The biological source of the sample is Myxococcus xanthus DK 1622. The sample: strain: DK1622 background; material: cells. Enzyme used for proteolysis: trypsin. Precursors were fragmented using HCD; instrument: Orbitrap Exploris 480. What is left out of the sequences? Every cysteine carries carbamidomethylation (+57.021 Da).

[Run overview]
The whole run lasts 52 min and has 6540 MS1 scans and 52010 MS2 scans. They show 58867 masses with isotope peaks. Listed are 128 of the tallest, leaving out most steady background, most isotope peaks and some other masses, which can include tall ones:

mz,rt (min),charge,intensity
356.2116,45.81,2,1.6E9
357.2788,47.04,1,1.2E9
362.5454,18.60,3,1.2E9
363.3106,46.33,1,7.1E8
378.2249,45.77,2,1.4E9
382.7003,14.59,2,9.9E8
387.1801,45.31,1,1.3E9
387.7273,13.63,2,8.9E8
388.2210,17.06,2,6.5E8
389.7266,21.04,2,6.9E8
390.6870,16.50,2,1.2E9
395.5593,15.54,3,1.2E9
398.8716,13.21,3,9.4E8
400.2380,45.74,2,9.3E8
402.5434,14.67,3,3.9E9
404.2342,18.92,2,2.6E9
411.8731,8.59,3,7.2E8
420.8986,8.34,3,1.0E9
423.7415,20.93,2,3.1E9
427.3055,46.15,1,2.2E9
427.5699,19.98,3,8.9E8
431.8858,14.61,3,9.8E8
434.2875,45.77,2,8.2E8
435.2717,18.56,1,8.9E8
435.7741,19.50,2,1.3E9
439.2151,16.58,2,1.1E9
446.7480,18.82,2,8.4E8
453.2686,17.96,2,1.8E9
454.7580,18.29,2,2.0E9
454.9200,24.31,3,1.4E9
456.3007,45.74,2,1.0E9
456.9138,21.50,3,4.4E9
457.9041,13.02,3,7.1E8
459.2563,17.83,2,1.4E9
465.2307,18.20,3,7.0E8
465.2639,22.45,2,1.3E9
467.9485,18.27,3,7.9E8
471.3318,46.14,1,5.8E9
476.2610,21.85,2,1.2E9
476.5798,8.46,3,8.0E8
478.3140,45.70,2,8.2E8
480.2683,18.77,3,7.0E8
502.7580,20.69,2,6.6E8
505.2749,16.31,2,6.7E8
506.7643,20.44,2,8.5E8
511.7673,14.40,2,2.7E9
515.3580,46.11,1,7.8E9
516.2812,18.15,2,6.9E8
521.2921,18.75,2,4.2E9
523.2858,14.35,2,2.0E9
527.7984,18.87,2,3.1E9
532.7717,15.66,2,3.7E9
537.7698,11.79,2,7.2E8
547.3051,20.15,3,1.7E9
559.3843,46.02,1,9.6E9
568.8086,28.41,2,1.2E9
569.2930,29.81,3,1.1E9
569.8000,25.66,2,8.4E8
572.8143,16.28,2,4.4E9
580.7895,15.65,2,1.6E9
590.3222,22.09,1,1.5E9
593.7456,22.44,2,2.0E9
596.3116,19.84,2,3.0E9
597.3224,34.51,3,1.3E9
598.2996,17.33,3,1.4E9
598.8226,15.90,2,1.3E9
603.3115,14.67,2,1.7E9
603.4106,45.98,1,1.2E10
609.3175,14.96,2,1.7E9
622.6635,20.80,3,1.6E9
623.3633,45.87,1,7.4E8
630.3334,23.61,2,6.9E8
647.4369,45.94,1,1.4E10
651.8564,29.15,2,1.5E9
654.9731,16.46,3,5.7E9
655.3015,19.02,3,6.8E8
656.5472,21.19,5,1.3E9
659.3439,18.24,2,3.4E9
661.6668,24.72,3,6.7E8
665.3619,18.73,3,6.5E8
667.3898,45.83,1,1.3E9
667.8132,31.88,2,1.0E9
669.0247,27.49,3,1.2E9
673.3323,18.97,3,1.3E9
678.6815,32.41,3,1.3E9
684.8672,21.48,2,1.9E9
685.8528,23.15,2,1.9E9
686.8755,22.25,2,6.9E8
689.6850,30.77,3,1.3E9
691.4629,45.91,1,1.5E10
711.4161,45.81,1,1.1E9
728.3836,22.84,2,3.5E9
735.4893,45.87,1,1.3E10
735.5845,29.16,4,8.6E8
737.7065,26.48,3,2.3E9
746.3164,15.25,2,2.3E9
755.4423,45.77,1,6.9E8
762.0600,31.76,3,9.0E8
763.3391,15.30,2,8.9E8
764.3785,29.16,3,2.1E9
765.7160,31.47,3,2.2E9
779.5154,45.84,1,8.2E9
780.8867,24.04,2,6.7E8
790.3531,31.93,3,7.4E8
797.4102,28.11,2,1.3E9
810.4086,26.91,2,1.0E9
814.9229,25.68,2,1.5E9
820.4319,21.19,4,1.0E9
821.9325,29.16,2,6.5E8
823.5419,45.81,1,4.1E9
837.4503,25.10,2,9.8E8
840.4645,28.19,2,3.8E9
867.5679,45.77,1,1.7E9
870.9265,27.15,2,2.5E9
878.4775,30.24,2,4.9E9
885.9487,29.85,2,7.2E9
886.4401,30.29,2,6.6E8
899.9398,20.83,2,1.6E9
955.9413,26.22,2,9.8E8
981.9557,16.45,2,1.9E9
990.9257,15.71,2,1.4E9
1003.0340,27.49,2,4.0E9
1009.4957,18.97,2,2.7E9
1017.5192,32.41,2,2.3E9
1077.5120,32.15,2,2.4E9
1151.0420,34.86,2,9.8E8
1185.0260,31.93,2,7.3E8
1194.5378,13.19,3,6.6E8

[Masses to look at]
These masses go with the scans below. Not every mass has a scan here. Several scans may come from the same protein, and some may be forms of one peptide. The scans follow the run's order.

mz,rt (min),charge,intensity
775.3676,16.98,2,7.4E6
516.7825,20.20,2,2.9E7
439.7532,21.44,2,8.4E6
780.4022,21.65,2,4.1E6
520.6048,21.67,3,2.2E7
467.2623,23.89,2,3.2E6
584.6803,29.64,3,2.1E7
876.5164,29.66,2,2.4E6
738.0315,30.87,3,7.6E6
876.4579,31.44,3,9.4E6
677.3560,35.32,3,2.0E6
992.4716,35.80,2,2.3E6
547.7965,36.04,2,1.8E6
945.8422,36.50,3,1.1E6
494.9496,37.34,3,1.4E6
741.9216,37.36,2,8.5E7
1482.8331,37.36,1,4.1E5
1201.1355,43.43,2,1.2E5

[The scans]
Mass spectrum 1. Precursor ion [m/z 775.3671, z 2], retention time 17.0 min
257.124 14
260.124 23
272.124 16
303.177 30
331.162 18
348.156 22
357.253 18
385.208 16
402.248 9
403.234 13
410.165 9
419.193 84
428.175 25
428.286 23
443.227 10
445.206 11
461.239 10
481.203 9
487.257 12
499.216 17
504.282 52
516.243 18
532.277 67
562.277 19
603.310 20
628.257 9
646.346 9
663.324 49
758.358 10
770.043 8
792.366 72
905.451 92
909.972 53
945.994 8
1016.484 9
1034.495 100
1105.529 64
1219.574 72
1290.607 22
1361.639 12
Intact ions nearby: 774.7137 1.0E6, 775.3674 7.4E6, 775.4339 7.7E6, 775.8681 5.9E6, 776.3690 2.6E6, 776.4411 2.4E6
Assignment: STAANAELETCVAGR
How sure: 99%
Ions assigned: 1034.495 [y9+] | 905.451 [y8+] | 1219.574 [y11+] | 792.366 [y7+] | 1105.529 [y10+] | 663.324 [y6+] | 303.177 [y3+] | 428.175 [b5-NH3+] | 260.124 [b3+] | 1290.607 [y12+] | 562.277 [y5+] | 331.162 [b4+] | 516.243 [b6+] | 499.216 [b6-NH3+] | 257.124 [AAN internal] | 1361.639 [y13+] | 445.206 [b5+] | 628.257 [b7-NH3+] | 1016.484 [y9-H2O+] | 402.248 [y4+]

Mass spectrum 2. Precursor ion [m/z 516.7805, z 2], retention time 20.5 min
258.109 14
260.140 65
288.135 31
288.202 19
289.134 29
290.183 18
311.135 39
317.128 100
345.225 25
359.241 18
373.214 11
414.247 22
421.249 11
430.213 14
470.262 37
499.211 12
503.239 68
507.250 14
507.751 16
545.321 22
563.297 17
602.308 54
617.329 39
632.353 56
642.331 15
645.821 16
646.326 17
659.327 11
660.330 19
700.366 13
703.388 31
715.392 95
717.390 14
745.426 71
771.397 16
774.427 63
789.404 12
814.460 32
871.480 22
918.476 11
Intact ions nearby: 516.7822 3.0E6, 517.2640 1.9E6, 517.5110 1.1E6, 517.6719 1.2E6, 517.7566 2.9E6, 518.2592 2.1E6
Assignment: TWKFPEPK
How sure: 99%
Ions assigned: 745.426 [y6+] | 260.140 [a2+] | 617.329 [y5+] | 470.262 [y4+] | 288.135 [b2+] | 563.297 [b4+] | 642.331 [b5-H2O+] | 789.404 [b6+] | 373.214 [y3+]

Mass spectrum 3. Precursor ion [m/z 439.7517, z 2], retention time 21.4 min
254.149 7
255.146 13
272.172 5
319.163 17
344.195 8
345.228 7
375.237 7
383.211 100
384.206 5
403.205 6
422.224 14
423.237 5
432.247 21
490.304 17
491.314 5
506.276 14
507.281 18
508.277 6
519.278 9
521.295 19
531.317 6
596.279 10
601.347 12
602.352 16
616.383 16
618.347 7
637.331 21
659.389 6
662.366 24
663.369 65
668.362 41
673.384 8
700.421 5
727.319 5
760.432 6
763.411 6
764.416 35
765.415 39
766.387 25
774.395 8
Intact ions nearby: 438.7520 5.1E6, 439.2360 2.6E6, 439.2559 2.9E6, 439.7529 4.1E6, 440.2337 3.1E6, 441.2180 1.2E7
Assignment: LPFVSTSK
How sure: 98%
Ions assigned: 383.211 [y7++] | 668.362 [y6+] | 765.415 [y7+] | 521.295 [y5+] | 422.224 [y4+] | 344.195 [PFV internal]
Likely co-fragmented peptide: IRPYAVVSLDGK (3+), giving 319.163 [y3+] | 432.247 [y4+] | 519.278 [y5+] | 601.347 [b5+] | 618.347 [y6+]

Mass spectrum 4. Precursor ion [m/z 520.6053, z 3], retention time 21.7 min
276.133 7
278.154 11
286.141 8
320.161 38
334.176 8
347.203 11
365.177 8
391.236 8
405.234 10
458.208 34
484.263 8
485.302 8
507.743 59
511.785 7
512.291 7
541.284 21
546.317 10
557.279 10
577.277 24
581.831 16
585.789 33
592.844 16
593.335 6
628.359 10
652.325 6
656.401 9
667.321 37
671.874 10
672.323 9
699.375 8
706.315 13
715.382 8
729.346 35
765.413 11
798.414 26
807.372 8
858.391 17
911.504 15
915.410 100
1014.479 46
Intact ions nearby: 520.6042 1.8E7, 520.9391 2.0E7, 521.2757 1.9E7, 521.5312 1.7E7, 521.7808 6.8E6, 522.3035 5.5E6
Assignment: ILYGVVGEGMGHATR
How sure: 99%
Ions assigned: 915.410 [y9+] | 507.743 [y10++] | 1014.479 [y10+] | 320.161 [YGV internal] | 667.321 [y13++] | 729.346 [y7+] | 458.208 [y9++] | 585.789 [y12++] | 577.277 [y12-NH3++] | 541.284 [y5+] | 858.391 [y8+] | 347.203 [y3+] | 557.279 [y11++] | 672.323 [y6+] | 334.176 [LYG internal] | 286.141 [VGE internal] | 365.177 [y7++] | 484.263 [y4+]

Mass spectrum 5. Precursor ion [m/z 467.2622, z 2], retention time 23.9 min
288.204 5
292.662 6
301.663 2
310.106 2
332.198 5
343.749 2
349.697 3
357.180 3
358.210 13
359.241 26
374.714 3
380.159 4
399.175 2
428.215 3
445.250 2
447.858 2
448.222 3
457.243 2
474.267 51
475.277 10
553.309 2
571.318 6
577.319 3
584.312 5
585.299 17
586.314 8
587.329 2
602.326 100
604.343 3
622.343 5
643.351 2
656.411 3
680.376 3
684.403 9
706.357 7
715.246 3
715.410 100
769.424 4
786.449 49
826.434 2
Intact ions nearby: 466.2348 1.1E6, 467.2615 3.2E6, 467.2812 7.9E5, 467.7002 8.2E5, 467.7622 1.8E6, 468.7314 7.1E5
Assignment: FAIQDAIR
How sure: 99%
Ions assigned: 715.410 [y6+] | 602.326 [y5+] | 474.267 [y4+] | 786.449 [y7+] | 359.241 [y3+] | 585.299 [y5-NH3+] | 358.210 [y6++] | 292.662 [y5-H2O++] | 288.204 [y2+] | 584.312 [y5-H2O+] | 332.198 [b3+] | 769.424 [y7-NH3+] | 349.697 [y6-NH3++] | 428.215 [AIQD internal] | 357.180 [IQD internal] | 457.243 [y4-NH3+] | 301.663 [y5++]

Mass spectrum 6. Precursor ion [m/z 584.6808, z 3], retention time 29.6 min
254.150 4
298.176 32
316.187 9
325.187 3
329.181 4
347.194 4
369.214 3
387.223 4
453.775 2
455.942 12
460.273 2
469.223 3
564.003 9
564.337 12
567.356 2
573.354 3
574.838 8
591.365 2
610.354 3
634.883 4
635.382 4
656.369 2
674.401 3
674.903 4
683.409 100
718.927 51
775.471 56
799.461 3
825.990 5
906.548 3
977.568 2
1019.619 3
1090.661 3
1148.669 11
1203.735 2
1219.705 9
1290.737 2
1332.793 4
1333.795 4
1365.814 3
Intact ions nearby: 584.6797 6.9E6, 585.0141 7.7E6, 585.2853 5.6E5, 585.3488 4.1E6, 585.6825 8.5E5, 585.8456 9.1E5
Assignment: TTLAPSILRPEILEAK
How sure: 99%
Ions assigned: 683.409 [y12++] | 775.471 [y14++] | 718.927 [y13++] | 298.176 [b3-H2O+] | 316.187 [b3+] | 825.990 [y15++] | 387.223 [b4+] | 347.194 [y3+] | 674.903 [y12-NH3++] | 329.181 [y3-H2O+] | 634.883 [y11++] | 635.382 [y11++ M+1] | 799.461 [y7+] | 369.214 [b4-H2O+] | 1365.814 [y12+] | 573.354 [y5+] | 674.401 [y12-H2O++] | 460.273 [y4+] | 591.365 [y10++]

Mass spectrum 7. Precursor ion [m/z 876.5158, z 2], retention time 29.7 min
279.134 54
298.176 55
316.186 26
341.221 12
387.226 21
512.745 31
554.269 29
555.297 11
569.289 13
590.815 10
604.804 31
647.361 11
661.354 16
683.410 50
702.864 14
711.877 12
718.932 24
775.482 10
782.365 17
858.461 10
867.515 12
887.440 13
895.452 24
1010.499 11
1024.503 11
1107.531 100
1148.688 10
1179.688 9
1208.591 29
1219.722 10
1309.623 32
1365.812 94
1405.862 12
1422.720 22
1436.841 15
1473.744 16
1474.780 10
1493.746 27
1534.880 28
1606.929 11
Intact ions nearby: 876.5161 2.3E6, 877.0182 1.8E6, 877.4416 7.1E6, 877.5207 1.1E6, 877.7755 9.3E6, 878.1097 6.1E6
Same neutral mass as scan 6, in a different charge state and at about the same time. Shared peaks include scan 6's b3+, b4+, y12+, y12++, y13++ and y14++.
Assignment: TTLAPSILRPEILEAK
How sure: 90%
Ions assigned: 1365.812 [y12+] | 298.176 [b3-H2O+] | 683.410 [y12++] | 1534.880 [b14+] | 316.186 [b3+] | 718.932 [y13++] | 387.226 [b4+] | 1436.841 [y13+] | 867.515 [parent-H2O++] | 1405.862 [b13+] | 775.482 [y14++] | 1179.688 [b11+]

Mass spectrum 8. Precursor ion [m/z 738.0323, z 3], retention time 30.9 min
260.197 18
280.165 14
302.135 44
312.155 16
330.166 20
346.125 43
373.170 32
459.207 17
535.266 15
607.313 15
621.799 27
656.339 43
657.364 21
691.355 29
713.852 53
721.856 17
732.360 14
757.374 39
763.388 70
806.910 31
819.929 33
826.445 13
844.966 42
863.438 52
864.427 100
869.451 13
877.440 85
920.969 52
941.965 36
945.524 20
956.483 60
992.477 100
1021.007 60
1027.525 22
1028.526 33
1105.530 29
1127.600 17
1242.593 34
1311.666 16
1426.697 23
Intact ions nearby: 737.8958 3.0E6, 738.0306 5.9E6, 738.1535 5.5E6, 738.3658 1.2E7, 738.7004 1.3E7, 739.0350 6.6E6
Assignment: DITEDLVDGNLTYRPFSEK
How sure: 99%
Ions assigned: 992.477 [y17++] | 877.440 [y15++] | 763.388 [y13++] | 713.852 [y12++] | 656.339 [y11++] | 346.125 [TED internal] | 941.965 [y16++] | 819.929 [y14++] | 1426.697 [y12+] | 1027.525 [y8+] | 330.166 [b3+] | 459.207 [b4+] | 312.155 [b3-H2O+] | 1311.666 [y11+] | 607.313 [y5+] | 732.360 [parent-NH3+++]

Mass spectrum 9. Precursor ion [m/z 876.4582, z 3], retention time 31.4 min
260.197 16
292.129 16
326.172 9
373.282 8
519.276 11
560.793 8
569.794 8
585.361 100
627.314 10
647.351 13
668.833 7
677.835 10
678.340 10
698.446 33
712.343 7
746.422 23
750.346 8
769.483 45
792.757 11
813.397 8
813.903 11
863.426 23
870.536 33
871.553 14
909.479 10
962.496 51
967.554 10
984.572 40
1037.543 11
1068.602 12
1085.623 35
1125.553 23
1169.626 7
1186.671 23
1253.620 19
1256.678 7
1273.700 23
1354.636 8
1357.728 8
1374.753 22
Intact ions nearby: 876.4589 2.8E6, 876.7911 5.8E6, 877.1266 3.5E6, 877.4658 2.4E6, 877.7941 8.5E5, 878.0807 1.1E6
Assignment: SEPGEHLLVYQTSTTNTALPDILK
How sure: 99%
Ions assigned: 585.361 [y5+] | 962.496 [b9+] | 769.483 [y7+] | 984.572 [y9+] | 1085.623 [y10+] | 698.446 [y6+] | 870.536 [y8+] | 1273.700 [y12+] | 863.426 [b8+] | 1125.553 [b10+] | 1186.671 [y11+] | 1374.753 [y13+] | 1253.620 [b11+] | 292.129 [YQ internal] | 260.197 [y2+] | 647.351 [PGEHLL internal] | 1068.602 [y10-NH3+] | 813.903 [b15-H2O++ M+1] | 967.554 [y9-NH3+] | 627.314 [b11++] | 678.340 [b12++ M+1] | 677.835 [b12++] | 326.172 [LPD internal] | 750.346 [b7+] | 1357.728 [y13-NH3+] | 373.282 [y3+] | 813.397 [b15-H2O++] | 1256.678 [y12-NH3+] | 712.343 [b13-H2O++] | 668.833 [b12-H2O++]

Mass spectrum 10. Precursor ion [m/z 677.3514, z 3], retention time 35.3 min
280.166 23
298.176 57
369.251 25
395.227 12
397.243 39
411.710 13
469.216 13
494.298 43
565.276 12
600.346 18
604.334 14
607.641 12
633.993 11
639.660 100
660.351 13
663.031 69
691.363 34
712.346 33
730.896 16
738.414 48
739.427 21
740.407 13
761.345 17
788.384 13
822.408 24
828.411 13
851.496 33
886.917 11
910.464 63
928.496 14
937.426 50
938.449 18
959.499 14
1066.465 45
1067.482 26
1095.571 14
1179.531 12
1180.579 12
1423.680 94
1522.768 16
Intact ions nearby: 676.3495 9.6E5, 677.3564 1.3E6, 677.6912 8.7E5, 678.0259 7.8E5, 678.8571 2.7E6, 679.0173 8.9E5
Assignment: no confident match

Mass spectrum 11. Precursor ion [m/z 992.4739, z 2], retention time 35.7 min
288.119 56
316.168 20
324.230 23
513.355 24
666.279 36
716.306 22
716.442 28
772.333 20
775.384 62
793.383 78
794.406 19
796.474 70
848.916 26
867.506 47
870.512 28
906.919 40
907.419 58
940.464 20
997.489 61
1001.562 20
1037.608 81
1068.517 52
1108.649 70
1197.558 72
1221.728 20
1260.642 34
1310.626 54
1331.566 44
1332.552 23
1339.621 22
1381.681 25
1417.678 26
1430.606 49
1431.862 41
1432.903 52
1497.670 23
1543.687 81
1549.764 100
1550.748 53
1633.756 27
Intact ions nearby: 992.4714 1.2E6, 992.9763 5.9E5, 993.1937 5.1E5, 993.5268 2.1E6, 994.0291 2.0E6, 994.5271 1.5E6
Assignment: TGEFPAALEAGFPFSSEAR
How sure: 99%
Ions assigned: 1549.764 [y15+] | 793.383 [y7+] | 1197.558 [y11+] | 775.384 [y15++] | 997.489 [y9+] | 288.119 [b3+] | 1310.626 [y12+] | 1068.517 [y10+] | 848.916 [y16++] | 1417.678 [b14-H2O+] | 1381.681 [y13+] | 316.168 [FPA internal] | 940.464 [y8+]

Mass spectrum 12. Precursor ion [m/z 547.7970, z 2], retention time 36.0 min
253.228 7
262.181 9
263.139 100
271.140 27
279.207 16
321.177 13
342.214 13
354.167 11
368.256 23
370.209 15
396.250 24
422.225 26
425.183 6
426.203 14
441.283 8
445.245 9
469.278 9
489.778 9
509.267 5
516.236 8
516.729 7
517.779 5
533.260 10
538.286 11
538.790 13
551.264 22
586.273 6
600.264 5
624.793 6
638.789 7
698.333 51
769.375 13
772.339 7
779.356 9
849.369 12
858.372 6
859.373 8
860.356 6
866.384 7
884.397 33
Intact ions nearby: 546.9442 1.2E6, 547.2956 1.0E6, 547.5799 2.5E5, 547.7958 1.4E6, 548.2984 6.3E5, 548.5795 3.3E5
Assignment: GGGVVVVTYPF
How sure: 99%
Ions assigned: 263.139 [y2+] | 271.140 [b4+] | 370.209 [b5+] | 426.203 [y3+] | 342.214 [a5+] | 538.790 [parent-H2O++] | 469.278 [b6+] | 441.283 [a6+]

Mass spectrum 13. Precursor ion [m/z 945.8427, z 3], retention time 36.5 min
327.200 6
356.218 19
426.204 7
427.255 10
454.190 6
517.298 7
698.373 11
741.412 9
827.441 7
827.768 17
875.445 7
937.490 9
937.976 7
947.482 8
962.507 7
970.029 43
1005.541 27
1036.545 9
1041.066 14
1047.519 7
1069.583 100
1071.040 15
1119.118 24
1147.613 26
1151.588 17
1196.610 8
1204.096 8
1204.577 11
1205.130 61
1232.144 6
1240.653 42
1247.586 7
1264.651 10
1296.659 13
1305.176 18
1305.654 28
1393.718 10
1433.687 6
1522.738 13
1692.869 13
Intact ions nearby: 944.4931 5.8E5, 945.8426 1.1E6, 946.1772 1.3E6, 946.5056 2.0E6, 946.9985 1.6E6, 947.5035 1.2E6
Assignment: LLEAN[+0.9840]GVGAAPTELLNLGRDEAIEQLK
How sure: 90%
Ions assigned: 1069.583 [y20++] | 1205.130 [y23++] | 970.029 [y17++] | 1240.653 [y24++] | 1005.541 [y18++] | 1147.613 [y22++] | 1119.118 [y21++] | 356.218 [b3+] | 1305.176 [y25++] | 827.768 [y24+++ M+1] | 1041.066 [y19++] | 1296.659 [y25-NH3++] | 698.373 [b7+] | 427.255 [b4+] | 827.441 [y24+++] | 517.298 [y4+] | 1232.144 [y24-NH3++]

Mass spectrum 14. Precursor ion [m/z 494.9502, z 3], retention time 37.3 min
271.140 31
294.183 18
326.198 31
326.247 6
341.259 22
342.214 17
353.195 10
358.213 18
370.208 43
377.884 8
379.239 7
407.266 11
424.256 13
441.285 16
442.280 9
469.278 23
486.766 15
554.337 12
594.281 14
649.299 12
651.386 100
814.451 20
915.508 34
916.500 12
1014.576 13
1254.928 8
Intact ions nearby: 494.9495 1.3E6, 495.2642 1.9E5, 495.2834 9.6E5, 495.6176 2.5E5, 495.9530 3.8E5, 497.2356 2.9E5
Against scan 12, this peptide measures about 388.25 Da heavier. The peaks in common include that scan's b4+, b5+ and b6+. Shifted by that mass: scan 12's y2+ to 651.386 (y5+ here), y3+ to 814.451 (y6+ here).
Assignment: GGGVVVVTYPFIFK
How sure: 99%
Ions assigned: 651.386 [y5+] | 370.208 [b5+] | 915.508 [y7+] | 271.140 [b4+] | 326.198 [y5++] | 469.278 [b6+] | 814.451 [y6+] | 358.213 [PFI internal] | 294.183 [y2+] | 342.214 [a5+] | 441.285 [a6+] | 1014.576 [y8+] | 554.337 [y4+] | 407.266 [y3+]

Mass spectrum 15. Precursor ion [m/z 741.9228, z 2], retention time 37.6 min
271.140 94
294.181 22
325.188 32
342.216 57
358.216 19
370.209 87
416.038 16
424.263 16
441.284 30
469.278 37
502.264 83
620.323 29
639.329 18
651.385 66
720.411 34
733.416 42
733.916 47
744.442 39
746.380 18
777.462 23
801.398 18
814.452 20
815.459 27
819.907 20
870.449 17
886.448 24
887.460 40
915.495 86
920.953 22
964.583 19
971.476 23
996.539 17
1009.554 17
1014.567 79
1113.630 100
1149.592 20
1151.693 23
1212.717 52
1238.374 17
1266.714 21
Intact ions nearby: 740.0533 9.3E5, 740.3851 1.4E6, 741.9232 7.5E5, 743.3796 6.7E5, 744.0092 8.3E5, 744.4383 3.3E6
The same neutral mass as scan 14, at another charge and at about the same time. The peaks in common include that scan's b4+, b5+, b6+, y2+, y5+, y6+, y7+ and y8+.
Assignment: GGGVVVVTYPFIFK
How sure: 99%
Ions assigned: 1113.630 [y9+] | 271.140 [b4+] | 370.209 [b5+] | 915.495 [y7+] | 1014.567 [y8+] | 651.385 [y5+] | 342.216 [a5+] | 1212.717 [y10+] | 733.916 [parent-NH3++ M+1] | 733.416 [parent-NH3++] | 469.278 [b6+] | 441.284 [a6+] | 294.181 [y2+] | 814.452 [y6+]

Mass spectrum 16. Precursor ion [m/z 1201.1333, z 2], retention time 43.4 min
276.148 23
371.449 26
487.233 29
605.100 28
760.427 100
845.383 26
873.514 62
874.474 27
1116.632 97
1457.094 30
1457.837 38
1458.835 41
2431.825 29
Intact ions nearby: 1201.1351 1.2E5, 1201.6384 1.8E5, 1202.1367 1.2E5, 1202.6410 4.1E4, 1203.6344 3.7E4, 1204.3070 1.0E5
Assignment: DVSTQQWVDLLGSVLPTQSVTK
How sure: 60%
Ions assigned: 760.427 [y7+] | 1116.632 [y11+] | 873.514 [y8+] | 1458.835 [y14+ M+1] | 1457.837 [y14+] | 845.383 [b7+]

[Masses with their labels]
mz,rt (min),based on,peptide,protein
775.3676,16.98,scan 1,STAANAELETCVAGR,FHA domain/TonB domain protein (Q1D2U8)
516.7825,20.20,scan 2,TWKFPEPK,FHA domain/TonB domain protein (Q1D2U8)
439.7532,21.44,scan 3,LPFVSTSK,Uncharacterized protein (Q1CXQ8)
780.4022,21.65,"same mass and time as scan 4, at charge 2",ILYGVVGEGMGHATR,Teichoic acid biosynthesis protein (Q1DCG2)
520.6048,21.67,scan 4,ILYGVVGEGMGHATR,Teichoic acid biosynthesis protein (Q1DCG2)
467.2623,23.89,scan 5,FAIQDAIR,Uncharacterized protein (Q1CXQ8)
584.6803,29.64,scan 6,TTLAPSILRPEILEAK,Teichoic acid biosynthesis protein (Q1DCG2)
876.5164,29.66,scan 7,TTLAPSILRPEILEAK,Teichoic acid biosynthesis protein (Q1DCG2)
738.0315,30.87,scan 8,DITEDLVDGNLTYRPFSEK,Teichoic acid biosynthesis protein (Q1DCG2)
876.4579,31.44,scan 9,SEPGEHLLVYQTSTTNTALPDILK,Teichoic acid biosynthesis protein (Q1DCG2)
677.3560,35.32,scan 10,no label,-
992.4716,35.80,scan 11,TGEFPAALEAGFPFSSEAR,"TRAP transporter solute receptor, TAXI family (Q1DA28)"
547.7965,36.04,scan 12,GGGVVVVTYPF,FHA domain/TonB domain protein (Q1D2U8)
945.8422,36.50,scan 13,LLEAN[+0.9840]GVGAAPTELLNLGRDEAIEQLK,"TRAP transporter solute receptor, TAXI family (Q1DA28)"
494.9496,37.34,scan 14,GGGVVVVTYPFIFK,FHA domain/TonB domain protein (Q1D2U8)
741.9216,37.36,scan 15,GGGVVVVTYPFIFK,FHA domain/TonB domain protein (Q1D2U8)
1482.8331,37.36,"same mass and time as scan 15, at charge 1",GGGVVVVTYPFIFK,FHA domain/TonB domain protein (Q1D2U8)
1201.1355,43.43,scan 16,DVSTQQWVDLLGSVLPTQSVTK (uncertain),"Uncharacterized protein (Q1CXQ8), if the peptide is right"

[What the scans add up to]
- Scans 1, 2, 12, 14 and 15: 4 peptides of FHA domain/TonB domain protein (MXAN_4867, Q1D2U8). These scans cover residues 598-612 and 615-636 of its 640 residues.
- Scans 3 and 5: 2 peptides of Uncharacterized protein (MXAN_6698, Q1CXQ8). These scans cover residues 8-15 and 348-355 of its 509 residues. Scan 16 may belong here too.
- Scans 4, 6, 7, 8 and 9: 4 peptides of Teichoic acid biosynthesis protein (MXAN_1404, Q1DCG2). These scans cover residues 3-17, 178-217 and 231-249 of its 365 residues.
- Scans 11 and 13: 2 peptides of TRAP transporter solute receptor, TAXI family (MXAN_2274, Q1DA28). These scans cover residues 164-190 and 296-314 of its 455 residues.